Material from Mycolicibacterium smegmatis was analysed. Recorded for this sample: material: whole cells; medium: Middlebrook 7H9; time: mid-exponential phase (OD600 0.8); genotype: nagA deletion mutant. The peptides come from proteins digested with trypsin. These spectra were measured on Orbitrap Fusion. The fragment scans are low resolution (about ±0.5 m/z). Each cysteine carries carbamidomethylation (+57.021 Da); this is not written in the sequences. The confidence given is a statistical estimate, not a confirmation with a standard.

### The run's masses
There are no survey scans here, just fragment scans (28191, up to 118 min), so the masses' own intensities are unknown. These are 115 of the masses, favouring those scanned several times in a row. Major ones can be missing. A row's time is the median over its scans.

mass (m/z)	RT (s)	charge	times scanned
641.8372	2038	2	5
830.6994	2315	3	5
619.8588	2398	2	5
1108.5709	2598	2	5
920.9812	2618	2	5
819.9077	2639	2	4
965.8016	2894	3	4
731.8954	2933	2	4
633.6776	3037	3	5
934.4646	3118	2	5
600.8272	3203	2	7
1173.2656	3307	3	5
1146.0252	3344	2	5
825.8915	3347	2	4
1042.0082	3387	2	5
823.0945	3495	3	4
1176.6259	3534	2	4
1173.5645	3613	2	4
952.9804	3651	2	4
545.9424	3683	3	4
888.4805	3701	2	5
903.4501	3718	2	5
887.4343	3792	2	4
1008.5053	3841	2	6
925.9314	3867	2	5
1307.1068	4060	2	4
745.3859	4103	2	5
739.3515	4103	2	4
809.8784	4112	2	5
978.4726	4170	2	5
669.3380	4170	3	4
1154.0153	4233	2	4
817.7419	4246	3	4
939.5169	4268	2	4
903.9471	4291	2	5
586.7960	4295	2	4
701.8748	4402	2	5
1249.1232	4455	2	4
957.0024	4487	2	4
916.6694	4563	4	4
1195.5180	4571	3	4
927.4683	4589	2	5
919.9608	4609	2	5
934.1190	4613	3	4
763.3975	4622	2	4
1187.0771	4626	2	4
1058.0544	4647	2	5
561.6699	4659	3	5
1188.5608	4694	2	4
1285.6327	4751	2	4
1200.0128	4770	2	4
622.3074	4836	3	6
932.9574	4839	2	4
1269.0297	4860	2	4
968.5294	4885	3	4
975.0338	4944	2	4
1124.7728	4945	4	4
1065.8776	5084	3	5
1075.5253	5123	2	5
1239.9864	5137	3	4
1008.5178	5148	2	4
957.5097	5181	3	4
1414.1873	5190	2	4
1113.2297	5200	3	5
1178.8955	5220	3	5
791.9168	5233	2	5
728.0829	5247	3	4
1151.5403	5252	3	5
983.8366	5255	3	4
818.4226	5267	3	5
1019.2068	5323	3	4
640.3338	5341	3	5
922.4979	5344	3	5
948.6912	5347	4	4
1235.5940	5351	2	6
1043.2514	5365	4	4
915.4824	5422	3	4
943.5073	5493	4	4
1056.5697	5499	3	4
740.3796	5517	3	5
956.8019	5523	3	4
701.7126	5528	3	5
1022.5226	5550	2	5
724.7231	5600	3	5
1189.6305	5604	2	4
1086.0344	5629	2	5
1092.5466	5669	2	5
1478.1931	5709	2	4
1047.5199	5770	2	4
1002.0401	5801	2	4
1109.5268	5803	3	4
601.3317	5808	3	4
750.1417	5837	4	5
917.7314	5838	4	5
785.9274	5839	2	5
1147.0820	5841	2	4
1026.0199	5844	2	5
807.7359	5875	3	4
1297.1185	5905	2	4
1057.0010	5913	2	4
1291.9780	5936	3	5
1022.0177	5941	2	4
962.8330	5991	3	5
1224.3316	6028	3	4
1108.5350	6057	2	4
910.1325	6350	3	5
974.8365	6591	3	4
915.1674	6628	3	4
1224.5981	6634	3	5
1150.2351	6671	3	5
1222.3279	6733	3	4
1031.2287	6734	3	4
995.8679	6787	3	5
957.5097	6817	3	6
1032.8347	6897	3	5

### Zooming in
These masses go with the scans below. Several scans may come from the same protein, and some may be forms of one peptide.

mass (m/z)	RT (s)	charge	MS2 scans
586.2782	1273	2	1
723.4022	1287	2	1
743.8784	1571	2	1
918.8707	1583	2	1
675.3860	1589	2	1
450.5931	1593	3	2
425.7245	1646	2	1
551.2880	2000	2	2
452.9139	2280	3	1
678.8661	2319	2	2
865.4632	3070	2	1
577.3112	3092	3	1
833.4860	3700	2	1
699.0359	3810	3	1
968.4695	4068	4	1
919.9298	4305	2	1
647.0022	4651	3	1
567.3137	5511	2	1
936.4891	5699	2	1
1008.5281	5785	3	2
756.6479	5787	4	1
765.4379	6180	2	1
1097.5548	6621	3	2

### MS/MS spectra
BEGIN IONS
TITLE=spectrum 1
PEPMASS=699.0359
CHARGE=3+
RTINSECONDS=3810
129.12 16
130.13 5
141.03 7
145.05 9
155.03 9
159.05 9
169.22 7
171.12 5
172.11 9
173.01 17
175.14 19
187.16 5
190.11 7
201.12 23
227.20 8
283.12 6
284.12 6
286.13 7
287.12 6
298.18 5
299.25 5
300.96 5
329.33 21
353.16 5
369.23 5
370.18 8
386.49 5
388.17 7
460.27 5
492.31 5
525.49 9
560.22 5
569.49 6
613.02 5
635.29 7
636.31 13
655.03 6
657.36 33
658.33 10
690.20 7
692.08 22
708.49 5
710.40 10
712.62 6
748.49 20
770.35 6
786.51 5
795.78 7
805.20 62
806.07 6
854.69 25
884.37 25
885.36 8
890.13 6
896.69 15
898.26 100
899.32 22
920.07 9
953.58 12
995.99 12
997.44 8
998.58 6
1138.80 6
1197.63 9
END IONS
ID: DGQSVLLRPDDIEPAWKR
Reliability: 0.99
Peak labels: 898.26 -> y15^2 | 805.20 -> y13^2 | 657.36 -> y5 | 854.69 -> y14^2 | 692.08 -> y11^2 | 329.33 -> y5^2 | 748.49 -> y12^2 | 175.14 -> y1 | 173.01 -> b2 | 896.69 -> b16^2 | 658.33 -> y5 M+1 | 159.05 -> immonium W | 145.05 -> a2 | 155.03 -> b2-H2O | 370.18 -> b4-H2O | 997.44 -> y8-NH3 | 388.17 -> b4 | 286.13 -> y2-NH3 | 283.12 -> b3-H2O | 300.96 -> b3 | 560.22 -> y4 | 786.51 -> y6

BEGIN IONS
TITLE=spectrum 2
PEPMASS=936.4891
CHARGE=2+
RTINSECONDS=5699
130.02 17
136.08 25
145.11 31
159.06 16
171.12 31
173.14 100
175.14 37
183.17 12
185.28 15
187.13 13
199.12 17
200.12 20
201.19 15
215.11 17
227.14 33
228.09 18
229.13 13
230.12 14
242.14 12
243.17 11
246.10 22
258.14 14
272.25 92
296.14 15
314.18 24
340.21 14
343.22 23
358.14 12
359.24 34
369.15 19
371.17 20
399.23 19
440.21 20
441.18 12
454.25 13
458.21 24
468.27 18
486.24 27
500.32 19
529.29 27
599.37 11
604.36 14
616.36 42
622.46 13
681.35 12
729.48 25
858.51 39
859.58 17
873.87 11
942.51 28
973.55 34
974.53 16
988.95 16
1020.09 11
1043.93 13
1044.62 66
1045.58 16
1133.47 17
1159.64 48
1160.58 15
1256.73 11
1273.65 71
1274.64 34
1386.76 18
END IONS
ID: TAVVDLNDADELSAVIAR
Reliability: 0.99
Peak labels: 173.14 -> b2 | 272.25 -> b3 | 1273.65 -> y12 | 1044.62 -> y10 | 1159.64 -> y11 | 616.36 -> y6 | 858.51 -> y8 | 175.14 -> y1 | 359.24 -> y3 | 1274.64 -> y12 M+1 | 973.55 -> y9 | 145.11 -> a2 | 486.24 -> b5 | 529.29 -> y5 | 729.48 -> y7 | 458.21 -> y4 or a5 | 343.22 -> a4 | 246.10 -> y2 | 371.17 -> b4 | 440.21 -> y4-H2O | 468.27 -> b5-H2O | 1386.76 -> y13 | 859.58 -> y8 M+1 | 974.53 -> y9 M+1 | 1045.58 -> y10 M+1 | 1160.58 -> y11 M+1 | 599.37 -> b6

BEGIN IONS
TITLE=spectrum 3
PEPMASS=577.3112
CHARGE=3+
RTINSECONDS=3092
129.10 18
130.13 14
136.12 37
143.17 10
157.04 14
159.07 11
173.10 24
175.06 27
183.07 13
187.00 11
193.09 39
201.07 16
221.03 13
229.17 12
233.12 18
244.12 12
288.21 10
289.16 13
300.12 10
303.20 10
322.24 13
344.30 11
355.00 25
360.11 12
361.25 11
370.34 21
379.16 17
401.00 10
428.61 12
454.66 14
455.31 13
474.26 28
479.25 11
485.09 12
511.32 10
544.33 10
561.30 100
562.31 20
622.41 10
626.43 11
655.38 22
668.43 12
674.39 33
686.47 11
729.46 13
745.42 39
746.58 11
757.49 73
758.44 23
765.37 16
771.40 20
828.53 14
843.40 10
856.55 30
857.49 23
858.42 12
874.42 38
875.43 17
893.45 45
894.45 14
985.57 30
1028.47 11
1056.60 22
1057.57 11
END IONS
ID: VRDTLTAVEAISNAGGR
Reliability: 0.99
Peak labels: 561.30 -> y6 | 757.49 -> b7 | 745.42 -> y8 | 874.42 -> y9 | 674.39 -> y7 | 856.55 -> b8 | 985.57 -> b9 | 474.26 -> y5 | 175.06 -> y1 | 758.44 -> b7 M+1 | 1056.60 -> b10 | 562.31 -> y6 M+1 | 875.43 -> y9 M+1 | 289.16 -> y3 | 668.43 -> b6-H2O | 360.11 -> y4 | 746.58 -> y8 M+1 | 1057.57 -> b10 M+1

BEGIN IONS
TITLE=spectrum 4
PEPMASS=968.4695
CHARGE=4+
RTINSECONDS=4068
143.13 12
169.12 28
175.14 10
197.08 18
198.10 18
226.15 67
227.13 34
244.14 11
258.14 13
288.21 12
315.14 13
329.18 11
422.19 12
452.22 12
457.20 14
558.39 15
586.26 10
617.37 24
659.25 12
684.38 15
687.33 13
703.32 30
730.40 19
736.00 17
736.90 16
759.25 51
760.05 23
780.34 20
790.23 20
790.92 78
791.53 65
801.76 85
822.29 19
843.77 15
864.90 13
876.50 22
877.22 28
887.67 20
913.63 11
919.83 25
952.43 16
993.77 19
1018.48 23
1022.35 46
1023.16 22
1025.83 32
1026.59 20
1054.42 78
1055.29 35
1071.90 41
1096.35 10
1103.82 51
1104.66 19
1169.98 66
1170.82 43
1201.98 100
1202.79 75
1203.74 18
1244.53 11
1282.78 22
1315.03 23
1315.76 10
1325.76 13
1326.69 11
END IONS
ID: AAADQETDTDPEPQPVVGPDAADHRPTVM(+15.99)LLGGGALSR
Reliability: 0.99
Peak labels: 1201.98 -> y24^2 | 801.76 -> y24^3 | 790.92 -> y15^2 | 1054.42 -> y21^2 | 1103.82 -> y22^2 | 1025.83 -> y20^2 | 703.32 -> y21^3 | 919.83 -> y27^3 or y18^2 | 617.37 -> y7 | 1018.48 -> b10 | 730.40 -> y8 | 558.39 -> b11^2 or a6 | 684.38 -> y20^3 | 457.20 -> b5 | 687.33 -> b7 | 143.13 -> b2 | 244.14 -> y2-H2O | 1244.53 -> b12 | 329.18 -> b4 | 175.14 -> y1 | 586.26 -> b6

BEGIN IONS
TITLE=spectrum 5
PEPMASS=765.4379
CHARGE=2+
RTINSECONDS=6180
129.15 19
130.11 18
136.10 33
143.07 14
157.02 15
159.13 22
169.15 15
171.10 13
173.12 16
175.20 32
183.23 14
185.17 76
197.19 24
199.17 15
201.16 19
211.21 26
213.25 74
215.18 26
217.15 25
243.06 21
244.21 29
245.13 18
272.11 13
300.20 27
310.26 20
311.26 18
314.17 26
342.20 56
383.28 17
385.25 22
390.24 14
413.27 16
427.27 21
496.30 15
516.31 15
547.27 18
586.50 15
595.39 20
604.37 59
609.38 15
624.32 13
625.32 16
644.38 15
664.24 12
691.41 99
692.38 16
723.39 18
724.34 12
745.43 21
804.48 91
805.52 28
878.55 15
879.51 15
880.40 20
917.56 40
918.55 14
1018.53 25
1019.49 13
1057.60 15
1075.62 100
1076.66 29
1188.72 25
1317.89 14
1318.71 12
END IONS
ID: VLELGTLISGPFAGR
Reliability: 0.99
Peak labels: 1075.62 -> y11 | 691.41 -> y7 | 804.48 -> y8 | 185.17 -> a2 | 213.25 -> b2 | 604.37 -> y6 | 342.20 -> b3 | 917.56 -> y9 | 175.20 -> y1 | 1076.66 -> y11 M+1 | 805.52 -> y8 M+1 | 314.17 -> a3 | 215.18 -> y2-NH3 | 1188.72 -> y12 | 1018.53 -> y10 | 427.27 -> a4 | 595.39 -> b6-H2O | 547.27 -> y5 | 692.38 -> y7 M+1 | 1057.60 -> y11-H2O | 918.55 -> y9 M+1 | 1317.89 -> y13 | 1019.49 -> y10 M+1 | 1318.71 -> y13 M+1

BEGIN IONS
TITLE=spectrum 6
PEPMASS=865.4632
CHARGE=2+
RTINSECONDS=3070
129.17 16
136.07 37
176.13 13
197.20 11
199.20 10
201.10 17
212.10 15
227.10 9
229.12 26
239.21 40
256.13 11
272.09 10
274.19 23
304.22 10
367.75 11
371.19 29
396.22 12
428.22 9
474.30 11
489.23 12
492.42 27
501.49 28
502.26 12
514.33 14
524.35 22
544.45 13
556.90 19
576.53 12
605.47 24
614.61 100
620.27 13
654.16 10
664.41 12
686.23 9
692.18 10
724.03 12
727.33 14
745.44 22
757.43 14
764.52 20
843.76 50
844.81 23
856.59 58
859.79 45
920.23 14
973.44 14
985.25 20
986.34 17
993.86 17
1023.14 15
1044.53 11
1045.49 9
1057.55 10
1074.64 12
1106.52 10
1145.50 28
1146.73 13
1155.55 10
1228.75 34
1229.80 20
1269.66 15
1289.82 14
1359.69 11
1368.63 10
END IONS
The same neutral mass as scan 3, at another charge and at about the same time. Recurring here: scan 3's b7, y5 and y8.
ID: VRDTLTAVEAISNAGGR
Reliability: 0.99
Peak labels: 856.59 -> prec-H2O^2 | 239.21 -> b2-NH3 | 371.19 -> b3 | 1145.50 -> y12 | 745.44 -> y8 | 727.33 -> y8-H2O | 757.43 -> b7 | 973.44 -> y10 | 256.13 -> b2 | 474.30 -> y5 | 1359.69 -> y14 | 1044.53 -> y11 | 272.09 -> y3-NH3 | 686.23 -> b6

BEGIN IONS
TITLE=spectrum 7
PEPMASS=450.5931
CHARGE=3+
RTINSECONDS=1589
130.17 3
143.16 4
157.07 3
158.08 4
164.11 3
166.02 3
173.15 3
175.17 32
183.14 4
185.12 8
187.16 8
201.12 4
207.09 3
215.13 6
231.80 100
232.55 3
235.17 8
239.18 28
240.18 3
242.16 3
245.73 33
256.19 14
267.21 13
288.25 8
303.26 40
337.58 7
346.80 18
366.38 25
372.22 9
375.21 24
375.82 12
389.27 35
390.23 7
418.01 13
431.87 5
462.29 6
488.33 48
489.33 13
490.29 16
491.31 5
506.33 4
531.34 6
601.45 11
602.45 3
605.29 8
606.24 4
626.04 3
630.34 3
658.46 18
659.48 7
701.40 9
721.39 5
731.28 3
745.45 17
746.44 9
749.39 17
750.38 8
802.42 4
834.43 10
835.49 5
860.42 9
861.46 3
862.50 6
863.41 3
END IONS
ID: VRPHDSGLVTLR
Reliability: 0.99
Peak labels: 231.80 -> b6^3 | 488.33 -> y4 | 303.26 -> b5^2 | 389.27 -> y3 | 245.73 -> b4^2 | 175.17 -> y1 | 239.18 -> b2-NH3 | 366.38 -> b7-H2O^2 | 375.21 -> b7^2 | 658.46 -> y6 | 346.80 -> b6^2 | 745.45 -> y7 | 749.39 -> b7 | 490.29 -> b4 | 256.19 -> b2 | 489.33 -> y4 M+1 | 601.45 -> y5 | 860.42 -> y8 | 372.22 -> y3-NH3 | 746.44 -> y7 M+1 | 750.38 -> b7 M+1 | 288.25 -> y2 | 605.29 -> b5 | 390.23 -> y3 M+1 | 659.48 -> y6 M+1 | 862.50 -> b8 | 462.29 -> a4 | 431.87 -> b8^2 | 491.31 -> b4 M+1 | 158.08 -> y1-NH3 | 606.24 -> b5 M+1 | 861.46 -> y8 M+1 | 863.41 -> b8 M+1 | 602.45 -> y5 M+1 | 626.04 -> y11^2

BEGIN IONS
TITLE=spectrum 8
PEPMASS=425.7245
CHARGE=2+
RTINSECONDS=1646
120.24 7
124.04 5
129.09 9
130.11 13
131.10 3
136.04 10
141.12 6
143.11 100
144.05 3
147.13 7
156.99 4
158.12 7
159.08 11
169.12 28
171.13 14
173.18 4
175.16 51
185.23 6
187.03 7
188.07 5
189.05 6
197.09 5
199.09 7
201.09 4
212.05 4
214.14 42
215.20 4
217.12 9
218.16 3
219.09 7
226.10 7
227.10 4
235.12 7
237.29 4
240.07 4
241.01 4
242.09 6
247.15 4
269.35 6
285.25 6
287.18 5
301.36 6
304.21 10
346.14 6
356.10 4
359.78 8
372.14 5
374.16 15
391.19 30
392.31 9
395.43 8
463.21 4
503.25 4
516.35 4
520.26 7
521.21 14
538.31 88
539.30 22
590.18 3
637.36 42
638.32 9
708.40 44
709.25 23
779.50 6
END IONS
ID: AAAVFSER
Reliability: 0.99
Peak labels: 143.11 -> b2 | 538.31 -> y4 | 175.16 -> y1 | 708.40 -> y6 | 214.14 -> b3 | 637.36 -> y5 | 391.19 -> y3 | 709.25 -> y6 M+1 | 539.30 -> y4 M+1 | 374.16 -> y3-NH3 | 521.21 -> y4-NH3 | 304.21 -> y2 | 638.32 -> y5 M+1 | 392.31 -> y3 M+1 | 120.24 -> immonium F | 520.26 -> y4-H2O | 158.12 -> y1-NH3 | 285.25 -> a4 | 779.50 -> y7 | 287.18 -> y2-NH3

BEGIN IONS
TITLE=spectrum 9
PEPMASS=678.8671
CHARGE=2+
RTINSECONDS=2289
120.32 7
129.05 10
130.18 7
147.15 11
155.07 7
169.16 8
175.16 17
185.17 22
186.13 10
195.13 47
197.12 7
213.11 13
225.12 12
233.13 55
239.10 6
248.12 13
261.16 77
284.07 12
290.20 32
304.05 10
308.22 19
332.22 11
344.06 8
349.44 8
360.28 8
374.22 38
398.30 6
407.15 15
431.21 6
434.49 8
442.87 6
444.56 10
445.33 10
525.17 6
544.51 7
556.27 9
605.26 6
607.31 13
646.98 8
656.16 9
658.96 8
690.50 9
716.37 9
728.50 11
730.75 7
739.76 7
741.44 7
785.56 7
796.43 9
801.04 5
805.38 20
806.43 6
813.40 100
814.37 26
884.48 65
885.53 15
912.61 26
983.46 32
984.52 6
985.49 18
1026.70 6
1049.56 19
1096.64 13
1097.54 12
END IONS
ID: IFLVAPSSTHER
Reliability: 0.99
Peak labels: 813.40 -> y7 | 261.16 -> b2 | 884.48 -> y8 | 233.13 -> a2 | 374.22 -> b3 | 983.46 -> y9 | 814.37 -> y7 M+1 | 175.16 -> y1 | 407.15 -> y7^2 | 885.53 -> y8 M+1 | 1096.64 -> y10 | 728.50 -> b7 | 304.05 -> y2 | 796.43 -> y7-NH3 | 716.37 -> y6 | 544.51 -> b5 | 984.52 -> y9 M+1 | 398.30 -> y7-H2O^2 | 442.87 -> y8^2 | 525.17 -> y4-NH3

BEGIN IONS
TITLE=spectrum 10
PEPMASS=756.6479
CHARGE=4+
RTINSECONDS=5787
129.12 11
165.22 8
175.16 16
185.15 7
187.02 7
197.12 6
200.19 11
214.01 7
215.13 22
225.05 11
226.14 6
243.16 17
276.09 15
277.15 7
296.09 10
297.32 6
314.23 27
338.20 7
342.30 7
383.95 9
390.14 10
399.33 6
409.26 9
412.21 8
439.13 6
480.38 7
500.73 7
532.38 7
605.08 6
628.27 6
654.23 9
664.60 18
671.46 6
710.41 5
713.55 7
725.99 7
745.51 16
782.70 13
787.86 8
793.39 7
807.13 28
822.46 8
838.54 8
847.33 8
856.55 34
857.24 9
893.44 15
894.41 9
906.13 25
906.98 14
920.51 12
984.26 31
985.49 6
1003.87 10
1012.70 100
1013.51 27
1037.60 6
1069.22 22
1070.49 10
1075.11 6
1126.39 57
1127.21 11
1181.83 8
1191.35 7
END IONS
ID: ELALAFQNLGGVVVAVDRYDAPAHGVADR
Reliability: 0.99
Peak labels: 1012.70 -> y20^2 | 1126.39 -> y22^2 | 856.55 -> y16^2 | 984.26 -> y19^2 | 807.13 -> y15^2 | 314.23 -> b3 | 906.13 -> y17^2 | 1069.22 -> y21^2 | 215.13 -> a2 | 664.60 -> y12^2 | 243.16 -> b2 | 175.16 -> y1 | 893.44 -> y9 | 782.70 -> b16-H2O^2 | 225.05 -> b2-H2O | 296.09 -> b3-H2O | 894.41 -> y9 M+1 | 409.26 -> b4-H2O | 654.23 -> y6 | 822.46 -> y8 | 480.38 -> b5-H2O | 399.33 -> a4

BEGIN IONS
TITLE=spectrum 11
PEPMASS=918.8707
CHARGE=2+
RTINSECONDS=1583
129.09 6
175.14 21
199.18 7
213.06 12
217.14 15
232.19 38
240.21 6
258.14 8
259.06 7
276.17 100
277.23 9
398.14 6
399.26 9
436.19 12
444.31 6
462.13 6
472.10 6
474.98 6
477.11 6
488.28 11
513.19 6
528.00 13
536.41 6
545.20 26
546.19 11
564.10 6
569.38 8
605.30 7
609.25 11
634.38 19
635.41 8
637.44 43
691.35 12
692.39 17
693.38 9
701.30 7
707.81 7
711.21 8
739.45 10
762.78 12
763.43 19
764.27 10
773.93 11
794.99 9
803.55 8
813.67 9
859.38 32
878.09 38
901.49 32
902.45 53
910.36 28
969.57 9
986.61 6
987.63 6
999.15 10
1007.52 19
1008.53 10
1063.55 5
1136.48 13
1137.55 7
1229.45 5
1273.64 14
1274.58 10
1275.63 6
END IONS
ID: ETEGM(+15.99)HEDEAFGPDTR
Reliability: 0.99
Peak labels: 276.17 -> y2 | 637.44 -> y11^2 | 545.20 -> y5 | 175.14 -> y1 | 1007.52 -> y9 | 763.43 -> y7 | 692.39 -> y6 | 1273.64 -> y11 | 1136.48 -> y10 | 213.06 -> b2-H2O | 488.28 -> y4 | 739.45 -> y13^2 | 1008.53 -> y9 M+1 | 764.27 -> y7 M+1 | 1274.58 -> y11 M+1 | 794.99 -> y14-H2O^2 | 693.38 -> y6 M+1 | 399.26 -> b4-H2O | 258.14 -> y2-H2O | 701.30 -> b6 | 1137.55 -> y10 M+1 | 564.10 -> b5

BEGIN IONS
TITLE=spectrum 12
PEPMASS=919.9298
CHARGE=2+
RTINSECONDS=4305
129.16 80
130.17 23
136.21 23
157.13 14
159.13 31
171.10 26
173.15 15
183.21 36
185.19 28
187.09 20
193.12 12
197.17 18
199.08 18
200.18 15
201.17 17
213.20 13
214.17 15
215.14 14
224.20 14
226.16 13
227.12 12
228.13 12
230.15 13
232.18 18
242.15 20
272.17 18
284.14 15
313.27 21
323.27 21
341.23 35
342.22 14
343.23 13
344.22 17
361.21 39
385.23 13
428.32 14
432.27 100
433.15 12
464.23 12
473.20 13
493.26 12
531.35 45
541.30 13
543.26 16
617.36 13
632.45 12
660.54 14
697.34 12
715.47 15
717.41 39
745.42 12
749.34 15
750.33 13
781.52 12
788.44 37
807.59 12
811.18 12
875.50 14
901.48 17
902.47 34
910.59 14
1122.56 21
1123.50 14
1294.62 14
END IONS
ID: KDVDAAYM(+15.99)GRM(+15.99)DLHGK
Reliability: 0.90
Peak labels: 129.16 -> y1-H2O | 341.23 -> y3 | 136.21 -> immonium Y | 323.27 -> y3-H2O | 187.09 -> y2-NH3 | 226.16 -> b2-H2O | 745.42 -> b7-H2O

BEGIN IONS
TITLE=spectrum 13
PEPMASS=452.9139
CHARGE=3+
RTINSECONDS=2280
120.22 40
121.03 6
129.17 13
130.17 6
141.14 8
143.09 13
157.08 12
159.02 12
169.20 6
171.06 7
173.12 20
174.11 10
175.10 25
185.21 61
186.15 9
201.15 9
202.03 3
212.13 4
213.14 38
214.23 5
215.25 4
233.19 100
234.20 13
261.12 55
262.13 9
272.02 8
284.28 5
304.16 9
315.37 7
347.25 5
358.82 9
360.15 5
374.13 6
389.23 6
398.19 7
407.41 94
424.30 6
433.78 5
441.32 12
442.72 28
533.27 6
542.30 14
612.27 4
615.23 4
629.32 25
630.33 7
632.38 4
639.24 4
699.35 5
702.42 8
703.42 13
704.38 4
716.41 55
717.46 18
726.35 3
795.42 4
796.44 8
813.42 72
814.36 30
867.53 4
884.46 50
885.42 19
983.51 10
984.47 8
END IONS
The same neutral mass as scan 9, at another charge and at about the same time. Shared peaks include that scan's y1, y2, y6, y7, y7^2, y8, y8^2 and y9.
ID: IFLVAPSSTHER
Reliability: 0.99
Peak labels: 233.19 -> a2 | 407.41 -> y7^2 | 813.42 -> y7 | 261.12 -> b2 | 716.41 -> y6 | 884.46 -> y8 | 120.22 -> immonium F | 814.36 -> y7 M+1 | 442.72 -> y8^2 | 629.32 -> y5 | 175.10 -> y1 | 885.42 -> y8 M+1 | 717.46 -> y6 M+1 | 542.30 -> y4 | 157.08 -> y1-H2O | 441.32 -> y3 | 983.51 -> y9 | 304.16 -> y2 | 358.82 -> y6^2 | 272.02 -> y7^3 or y4^2 | 984.47 -> y9 M+1 | 398.19 -> y7-H2O^2 | 315.37 -> y5^2 | 630.33 -> y5 M+1 | 374.13 -> b3 | 424.30 -> y3-NH3 | 699.35 -> y6-NH3 | 433.78 -> y8-H2O^2 | 795.42 -> y7-H2O | 612.27 -> y5-NH3

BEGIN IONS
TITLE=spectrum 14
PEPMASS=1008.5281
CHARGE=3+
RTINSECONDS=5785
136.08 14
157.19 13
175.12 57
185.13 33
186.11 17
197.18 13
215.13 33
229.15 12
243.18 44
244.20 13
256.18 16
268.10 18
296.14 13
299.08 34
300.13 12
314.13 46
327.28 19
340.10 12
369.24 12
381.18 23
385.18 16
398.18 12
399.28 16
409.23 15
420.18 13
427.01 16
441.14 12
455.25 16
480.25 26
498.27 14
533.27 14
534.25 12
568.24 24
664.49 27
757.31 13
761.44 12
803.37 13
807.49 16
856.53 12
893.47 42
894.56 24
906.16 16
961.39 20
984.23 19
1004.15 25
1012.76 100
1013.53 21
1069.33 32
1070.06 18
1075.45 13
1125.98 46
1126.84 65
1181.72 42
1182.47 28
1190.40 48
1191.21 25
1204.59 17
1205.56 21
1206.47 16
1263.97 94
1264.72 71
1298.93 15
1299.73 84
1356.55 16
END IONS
The same neutral mass as scan 10, at another charge and at about the same time. Shared peaks include scan 10's y9, y12^2, y16^2, y17^2, y19^2, y20^2, y21^2 and y22^2.
ID: ELALAFQNLGGVVVAVDRYDAPAHGVADR
Reliability: 0.99
Peak labels: 1012.76 -> y20^2 | 1263.97 -> y24^2 | 175.12 -> y1 | 1190.40 -> y23^2 | 314.13 -> b3 | 1125.98 -> y22^2 | 243.18 -> b2 | 893.47 -> y9 | 215.13 -> a2 | 1069.33 -> y21^2 | 664.49 -> y12^2 | 480.25 -> b5-H2O | 894.56 -> y9 M+1 | 984.23 -> y19^2 | 399.28 -> a4 | 906.16 -> y17^2 | 409.23 -> b4-H2O | 498.27 -> b5 | 136.08 -> immonium Y | 157.19 -> y1-H2O | 296.14 -> b3-H2O | 856.53 -> y16^2

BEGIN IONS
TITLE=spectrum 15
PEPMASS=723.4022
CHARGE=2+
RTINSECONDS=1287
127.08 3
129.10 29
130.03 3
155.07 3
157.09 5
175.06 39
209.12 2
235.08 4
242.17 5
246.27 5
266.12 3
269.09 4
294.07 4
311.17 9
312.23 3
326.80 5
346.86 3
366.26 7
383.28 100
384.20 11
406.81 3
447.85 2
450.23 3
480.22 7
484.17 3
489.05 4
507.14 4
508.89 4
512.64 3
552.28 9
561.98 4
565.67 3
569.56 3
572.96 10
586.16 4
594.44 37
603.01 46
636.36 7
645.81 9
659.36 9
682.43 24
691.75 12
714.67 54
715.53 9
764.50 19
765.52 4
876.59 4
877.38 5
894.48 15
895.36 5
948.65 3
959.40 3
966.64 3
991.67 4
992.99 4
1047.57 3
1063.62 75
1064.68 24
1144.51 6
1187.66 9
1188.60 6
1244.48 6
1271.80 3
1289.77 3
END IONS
ID: LKPGRPDLADHAR
Reliability: 0.98
Peak labels: 383.28 -> y3 | 1063.62 -> b10 | 714.67 -> prec-H2O^2 | 603.01 -> y11^2 | 175.06 -> y1 | 1064.68 -> b10 M+1 | 682.43 -> y6 | 764.50 -> b7 | 894.48 -> y8 | 384.20 -> y3 M+1 | 311.17 -> a3 | 1187.66 -> y11-NH3 | 552.28 -> y5-NH3 or b5 | 480.22 -> y4-H2O | 366.26 -> y3-NH3 | 1188.60 -> y11-NH3 M+1 | 895.36 -> y8 M+1 | 246.27 -> y2 | 157.09 -> y1-H2O | 242.17 -> b2 | 765.52 -> b7 M+1 | 1271.80 -> b12 | 948.65 -> b9 | 447.85 -> y8^2

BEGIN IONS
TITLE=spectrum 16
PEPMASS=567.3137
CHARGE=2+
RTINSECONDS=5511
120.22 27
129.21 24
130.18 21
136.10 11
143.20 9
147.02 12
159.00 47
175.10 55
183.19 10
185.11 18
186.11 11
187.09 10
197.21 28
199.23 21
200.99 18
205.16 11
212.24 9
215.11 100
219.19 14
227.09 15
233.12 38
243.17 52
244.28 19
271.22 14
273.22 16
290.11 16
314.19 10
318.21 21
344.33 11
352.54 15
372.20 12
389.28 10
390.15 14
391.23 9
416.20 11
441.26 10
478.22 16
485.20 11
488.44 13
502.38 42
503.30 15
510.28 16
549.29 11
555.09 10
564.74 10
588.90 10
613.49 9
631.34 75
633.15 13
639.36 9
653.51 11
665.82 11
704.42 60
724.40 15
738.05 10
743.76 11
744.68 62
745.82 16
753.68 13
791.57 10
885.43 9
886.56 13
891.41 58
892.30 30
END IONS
ID: ELFLELVDR
Reliability: 0.99
Peak labels: 215.11 -> a2 | 631.34 -> y5 | 744.68 -> y6 | 891.41 -> y7 | 175.10 -> y1 | 243.17 -> b2 | 502.38 -> y4 | 892.30 -> y7 M+1 | 120.22 -> immonium F | 290.11 -> y2 | 745.82 -> y6 M+1 | 390.15 -> b3 | 372.20 -> b3-H2O or y3-NH3 | 485.20 -> b4-H2O or y4-NH3 | 389.28 -> y3

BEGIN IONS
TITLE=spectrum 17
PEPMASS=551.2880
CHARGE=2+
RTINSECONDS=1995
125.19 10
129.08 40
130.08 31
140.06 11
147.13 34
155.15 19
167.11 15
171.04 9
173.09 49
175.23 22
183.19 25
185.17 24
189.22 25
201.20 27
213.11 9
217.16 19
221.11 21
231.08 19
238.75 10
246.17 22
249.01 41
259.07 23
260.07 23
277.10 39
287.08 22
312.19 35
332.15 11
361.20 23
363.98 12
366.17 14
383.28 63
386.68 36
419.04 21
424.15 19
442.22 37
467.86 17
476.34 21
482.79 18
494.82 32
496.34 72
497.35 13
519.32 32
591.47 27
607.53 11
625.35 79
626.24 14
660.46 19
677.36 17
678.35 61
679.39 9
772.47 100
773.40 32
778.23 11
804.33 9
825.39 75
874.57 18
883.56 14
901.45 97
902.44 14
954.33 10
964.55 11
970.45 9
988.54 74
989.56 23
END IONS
ID: LSEFELHAR
Reliability: 0.99
Peak labels: 772.47 -> y6 | 901.45 -> y7 | 625.35 -> y5 | 988.54 -> y8 | 496.34 -> y4 | 383.28 -> y3 | 173.09 -> a2 | 249.01 -> y4^2 | 386.68 -> y6^2 | 312.19 -> b3-H2O | 494.82 -> y8^2 | 773.40 -> y6 M+1 | 201.20 -> b2 | 183.19 -> b2-H2O | 989.56 -> y8 M+1 | 246.17 -> y2 | 175.23 -> y1 | 626.24 -> y5 M+1 | 902.44 -> y7 M+1 | 497.35 -> y4 M+1

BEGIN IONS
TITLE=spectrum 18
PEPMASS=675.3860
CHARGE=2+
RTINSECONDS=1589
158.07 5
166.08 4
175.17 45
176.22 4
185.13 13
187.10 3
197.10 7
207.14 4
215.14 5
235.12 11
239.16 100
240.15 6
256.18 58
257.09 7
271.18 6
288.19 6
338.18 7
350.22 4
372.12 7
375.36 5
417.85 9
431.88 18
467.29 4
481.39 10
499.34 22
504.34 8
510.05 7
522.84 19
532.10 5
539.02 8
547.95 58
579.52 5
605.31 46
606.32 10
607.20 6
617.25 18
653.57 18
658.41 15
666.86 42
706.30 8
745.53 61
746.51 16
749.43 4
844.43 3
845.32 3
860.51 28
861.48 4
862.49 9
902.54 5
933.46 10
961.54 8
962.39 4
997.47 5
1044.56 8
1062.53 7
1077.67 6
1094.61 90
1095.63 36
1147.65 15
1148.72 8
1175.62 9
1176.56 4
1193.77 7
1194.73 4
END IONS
Same neutral mass as scan 7, in a different charge state and at about the same time. Shared peaks include that scan's b7, b8, b8^2, y1, y2, y6, y7 and y8.
ID: VRPHDSGLVTLR
Reliability: 0.99
Peak labels: 239.16 -> b2-NH3 | 1094.61 -> y10 | 745.53 -> y7 | 547.95 -> y10^2 | 256.18 -> b2 | 605.31 -> b5 | 175.17 -> y1 | 666.86 -> prec-H2O^2 | 1095.63 -> y10 M+1 | 860.51 -> y8 | 499.34 -> y9^2 | 431.88 -> b8^2 | 746.51 -> y7 M+1 | 1147.65 -> a11 | 658.41 -> y6 | 481.39 -> b9^2 | 606.32 -> b5 M+1 | 1175.62 -> b11 | 862.49 -> b8 | 539.02 -> y10-H2O^2 | 1044.56 -> b10-H2O | 961.54 -> b9 | 1062.53 -> b10 | 271.18 -> y2-NH3 | 288.19 -> y2 | 1077.67 -> y10-NH3 | 158.07 -> y1-NH3 | 997.47 -> y9 | 861.48 -> y8 M+1 | 962.39 -> b9 M+1 | 749.43 -> b7 | 1176.56 -> b11 M+1 | 844.43 -> b8-H2O

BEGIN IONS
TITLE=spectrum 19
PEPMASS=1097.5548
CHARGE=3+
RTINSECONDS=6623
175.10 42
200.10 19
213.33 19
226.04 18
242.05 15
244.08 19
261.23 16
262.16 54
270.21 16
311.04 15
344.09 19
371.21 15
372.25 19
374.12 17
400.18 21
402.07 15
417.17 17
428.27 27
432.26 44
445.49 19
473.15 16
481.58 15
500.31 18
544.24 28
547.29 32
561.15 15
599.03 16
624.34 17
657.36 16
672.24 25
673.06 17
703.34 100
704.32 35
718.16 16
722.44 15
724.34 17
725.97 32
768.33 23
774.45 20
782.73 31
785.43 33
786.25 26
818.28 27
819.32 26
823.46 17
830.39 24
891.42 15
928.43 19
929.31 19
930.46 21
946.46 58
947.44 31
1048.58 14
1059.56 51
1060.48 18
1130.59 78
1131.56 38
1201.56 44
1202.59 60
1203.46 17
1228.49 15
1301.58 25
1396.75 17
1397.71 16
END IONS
ID: SGEQAAQIGSYSDGVIVGSALVAALQDGVDAVSR
Reliability: 0.99
Peak labels: 703.34 -> y7 | 1130.59 -> y11 | 946.46 -> y9 | 262.16 -> y2 | 1059.56 -> y10 | 432.26 -> y4 | 1201.56 -> y12 | 175.10 -> y1 | 1131.56 -> y11 M+1 | 704.32 -> y7 M+1 | 785.43 -> b8 | 725.97 -> b15^2 | 547.29 -> y5 | 947.44 -> y9 M+1 | 544.24 -> b6 | 818.28 -> y8 | 672.24 -> b7 | 768.33 -> b8-NH3 | 930.46 -> b20-H2O^2 | 244.08 -> y2-H2O | 928.43 -> y9-H2O | 1060.48 -> y10 M+1 | 374.12 -> a4 | 1396.75 -> y14-NH3 | 1397.71 -> y14-NH3 M+1 | 473.15 -> b5 | 402.07 -> b4

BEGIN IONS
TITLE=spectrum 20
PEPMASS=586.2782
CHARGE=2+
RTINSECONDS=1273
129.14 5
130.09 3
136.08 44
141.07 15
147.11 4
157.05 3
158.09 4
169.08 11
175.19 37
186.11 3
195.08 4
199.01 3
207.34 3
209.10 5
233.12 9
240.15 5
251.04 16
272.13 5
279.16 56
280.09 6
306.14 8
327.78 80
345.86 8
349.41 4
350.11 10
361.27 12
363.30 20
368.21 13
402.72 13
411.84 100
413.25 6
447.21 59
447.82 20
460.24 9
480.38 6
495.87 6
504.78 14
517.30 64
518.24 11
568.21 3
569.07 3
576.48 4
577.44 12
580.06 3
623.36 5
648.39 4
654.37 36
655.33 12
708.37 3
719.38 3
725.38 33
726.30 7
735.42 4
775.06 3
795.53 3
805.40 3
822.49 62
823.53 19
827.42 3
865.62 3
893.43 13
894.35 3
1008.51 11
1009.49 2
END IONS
Relative to scan 10, this peptide measures about 1852.02 Da lighter. Shared peaks include that scan's y1, y6, y8 and y9.
ID: YDAPAHGVADR
Reliability: 0.99
Peak labels: 411.84 -> y8^2 | 327.78 -> y6^2 | 517.30 -> y5 | 822.49 -> y8 | 447.21 -> b4 | 279.16 -> b2 | 175.19 -> y1 | 654.37 -> y6 | 725.38 -> y7 | 363.30 -> y7^2 | 823.53 -> y8 M+1 | 251.04 -> a2 | 504.78 -> y10^2 | 893.43 -> y9 | 402.72 -> y8-H2O^2 | 577.44 -> prec-H2O^2 | 361.27 -> y3 | 655.33 -> b6 | 1008.51 -> y10 | 350.11 -> b3 | 460.24 -> y4 | 726.30 -> y7 M+1 | 272.13 -> y2-H2O | 158.09 -> y1-NH3 | 894.35 -> y9 M+1 | 157.05 -> y1-H2O | 805.40 -> y8-NH3 | 708.37 -> y7-NH3 | 1009.49 -> y10 M+1

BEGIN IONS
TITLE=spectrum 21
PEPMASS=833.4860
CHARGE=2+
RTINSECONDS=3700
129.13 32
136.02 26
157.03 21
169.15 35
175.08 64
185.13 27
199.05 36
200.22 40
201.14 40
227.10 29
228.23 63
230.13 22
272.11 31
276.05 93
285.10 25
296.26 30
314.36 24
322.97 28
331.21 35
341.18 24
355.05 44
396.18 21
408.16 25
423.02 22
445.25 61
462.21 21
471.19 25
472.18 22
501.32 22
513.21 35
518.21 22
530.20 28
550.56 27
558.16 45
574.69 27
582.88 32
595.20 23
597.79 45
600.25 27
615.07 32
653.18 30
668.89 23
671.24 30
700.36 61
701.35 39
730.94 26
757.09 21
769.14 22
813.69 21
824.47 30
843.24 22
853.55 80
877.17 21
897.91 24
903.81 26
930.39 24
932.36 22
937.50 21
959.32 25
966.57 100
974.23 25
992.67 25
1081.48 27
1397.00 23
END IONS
ID: IREVSDIPVGVGLGVR
Reliability: 0.99
Peak labels: 966.57 -> y10 | 853.55 -> y9 | 175.08 -> y1 | 700.36 -> b6 | 331.21 -> y3 | 824.47 -> prec-H2O^2 | 600.25 -> y6 | 501.32 -> y5 | 157.03 -> y1-H2O

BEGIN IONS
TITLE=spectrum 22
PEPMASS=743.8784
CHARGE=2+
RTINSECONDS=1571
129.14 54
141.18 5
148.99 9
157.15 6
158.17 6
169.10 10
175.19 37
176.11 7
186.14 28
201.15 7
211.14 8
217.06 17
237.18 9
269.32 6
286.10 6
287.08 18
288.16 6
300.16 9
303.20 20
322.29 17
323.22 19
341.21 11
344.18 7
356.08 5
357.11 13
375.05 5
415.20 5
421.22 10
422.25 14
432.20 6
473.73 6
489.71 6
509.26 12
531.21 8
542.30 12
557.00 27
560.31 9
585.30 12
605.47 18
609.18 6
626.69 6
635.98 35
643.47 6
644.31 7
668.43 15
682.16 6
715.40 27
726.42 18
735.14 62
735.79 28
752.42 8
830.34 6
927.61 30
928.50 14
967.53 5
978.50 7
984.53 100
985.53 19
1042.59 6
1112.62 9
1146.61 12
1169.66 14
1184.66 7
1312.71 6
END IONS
ID: SETGKGPDALVEQR
Reliability: 0.99
Peak labels: 984.53 -> y9 | 735.14 -> prec-H2O^2 | 175.19 -> y1 | 635.98 -> y12^2 | 927.61 -> y8 | 715.40 -> y6 | 557.00 -> y10^2 | 303.20 -> y2 | 985.53 -> y9 M+1 | 217.06 -> b2 | 422.25 -> b9^2 | 1169.66 -> y11 | 928.50 -> y8 M+1 | 357.11 -> b4-H2O | 542.30 -> b6-H2O | 585.30 -> y11^2 | 560.31 -> b6 | 300.16 -> b3-H2O | 1112.62 -> y10 | 531.21 -> y4 | 644.31 -> y5 | 1184.66 -> b12 | 830.34 -> y7 | 286.10 -> y2-NH3 | 158.17 -> y1-NH3 | 157.15 -> y1-H2O | 1312.71 -> b13 | 432.20 -> y3 | 967.53 -> y9-NH3 | 375.05 -> b4 | 415.20 -> y3-NH3

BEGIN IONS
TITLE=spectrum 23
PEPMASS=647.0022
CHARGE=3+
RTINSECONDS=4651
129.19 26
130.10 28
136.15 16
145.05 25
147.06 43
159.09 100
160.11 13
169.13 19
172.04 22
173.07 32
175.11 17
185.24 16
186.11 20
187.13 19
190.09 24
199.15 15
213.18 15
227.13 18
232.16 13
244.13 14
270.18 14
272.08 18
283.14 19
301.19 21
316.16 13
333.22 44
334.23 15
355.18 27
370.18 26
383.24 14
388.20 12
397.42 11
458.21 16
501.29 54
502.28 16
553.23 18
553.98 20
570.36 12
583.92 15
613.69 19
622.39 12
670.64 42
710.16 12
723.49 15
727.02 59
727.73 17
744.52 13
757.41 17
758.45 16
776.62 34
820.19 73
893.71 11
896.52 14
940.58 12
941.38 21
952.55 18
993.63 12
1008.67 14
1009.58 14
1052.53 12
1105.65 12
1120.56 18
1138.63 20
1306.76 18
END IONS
Compared with scan 1, this peptide measures about 156.10 Da lighter. The peaks in common include scan 1's b2, b3 and b4. Shifted by that mass, divided by the ion's charge: scan 1's y5 to 501.29 (y4 here), y11^2 to 613.69 (y10^2 here), y12^2 to 670.64 (y11^2 here), y13^2 to 727.02 (y12^2 here), y14^2 to 776.62 (y13^2 here).
ID: DGQSVLLRPDDIEPAWK
Reliability: 0.99
Peak labels: 159.09 -> immonium W | 820.19 -> y14^2 | 727.02 -> y12^2 | 501.29 -> y4 | 333.22 -> y2 | 147.06 -> y1 | 670.64 -> y11^2 | 776.62 -> y13^2 | 173.07 -> b2 | 130.10 -> y1-NH3 | 370.18 -> b4-H2O | 145.05 -> a2 | 301.19 -> b3 | 613.69 -> y10^2 | 283.14 -> b3-H2O | 502.28 -> y4 M+1 | 316.16 -> y2-NH3 or y5^2 | 1052.53 -> y9-H2O | 388.20 -> b4

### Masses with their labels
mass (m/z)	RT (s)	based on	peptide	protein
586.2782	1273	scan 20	YDAPAHGVADR	purT
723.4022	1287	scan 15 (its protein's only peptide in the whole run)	LKPGRPDLADHAR	Metallo-beta-lactamase superfamily protein (A0R555) (rests on one peptide)
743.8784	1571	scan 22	SETGKGPDALVEQR	echA19
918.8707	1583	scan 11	ETEGM(+15.99)HEDEAFGPDTR	echA19
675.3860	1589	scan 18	VRPHDSGLVTLR	purT
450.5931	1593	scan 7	VRPHDSGLVTLR	purT
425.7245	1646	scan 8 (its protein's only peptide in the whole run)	AAAVFSER	Alkylhydroperoxidase AhpD core (I7FUP6) (rests on one peptide)
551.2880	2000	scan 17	LSEFELHAR	purT
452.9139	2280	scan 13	IFLVAPSSTHER	trpA
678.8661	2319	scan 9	IFLVAPSSTHER	trpA
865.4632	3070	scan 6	VRDTLTAVEAISNAGGR	trpA
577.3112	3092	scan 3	VRDTLTAVEAISNAGGR	trpA
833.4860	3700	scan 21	IREVSDIPVGVGLGVR	trpA
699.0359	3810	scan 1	DGQSVLLRPDDIEPAWKR	purT
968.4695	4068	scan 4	AAADQETDTDPEPQPVVGPDAADHRPTVM(+15.99)LLGGGALSR	purT
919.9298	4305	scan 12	KDVDAAYM(+15.99)GRM(+15.99)DLHGK	-
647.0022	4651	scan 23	DGQSVLLRPDDIEPAWK	purT
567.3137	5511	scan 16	ELFLELVDR	CAIB/BAIF family protein (A0QU46)
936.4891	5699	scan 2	TAVVDLNDADELSAVIAR	purT
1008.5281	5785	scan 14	ELALAFQNLGGVVVAVDRYDAPAHGVADR	purT
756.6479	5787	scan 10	ELALAFQNLGGVVVAVDRYDAPAHGVADR	purT
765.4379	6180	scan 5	VLELGTLISGPFAGR	CAIB/BAIF family protein (A0QU46)
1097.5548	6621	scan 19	SGEQAAQIGSYSDGVIVGSALVAALQDGVDAVSR	trpA

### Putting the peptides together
- Scans 1, 2, 4, 7, 10, 14, 17, 18, 20 and 23: 8 peptides of Phosphoribosylglycinamide formyltransferase 2 Purt (purT, I7F6L3). These scans cover residues 72-156, 248-265, 371-382 and 386-394 of its 484 residues.
- Scans 3, 6, 9, 13, 19 and 21: 4 peptides of Tryptophan synthase alpha chain (trpA, I7FLJ2). These scans cover residues 78-94, 149-160 and 198-247 of its 262 residues.
- Scans 5 and 16: 2 peptides of CAIB/BAIF family protein (MSMEG_2073, A0QU46). These scans cover residues 11-25 and 82-90 of its 400 residues.
- Scans 11 and 22: 2 peptides of Enoyl-CoA hydratase EchA19 (echA19, A0R4Q3). These scans cover residues 2-15 and 222-237 of its 266 residues.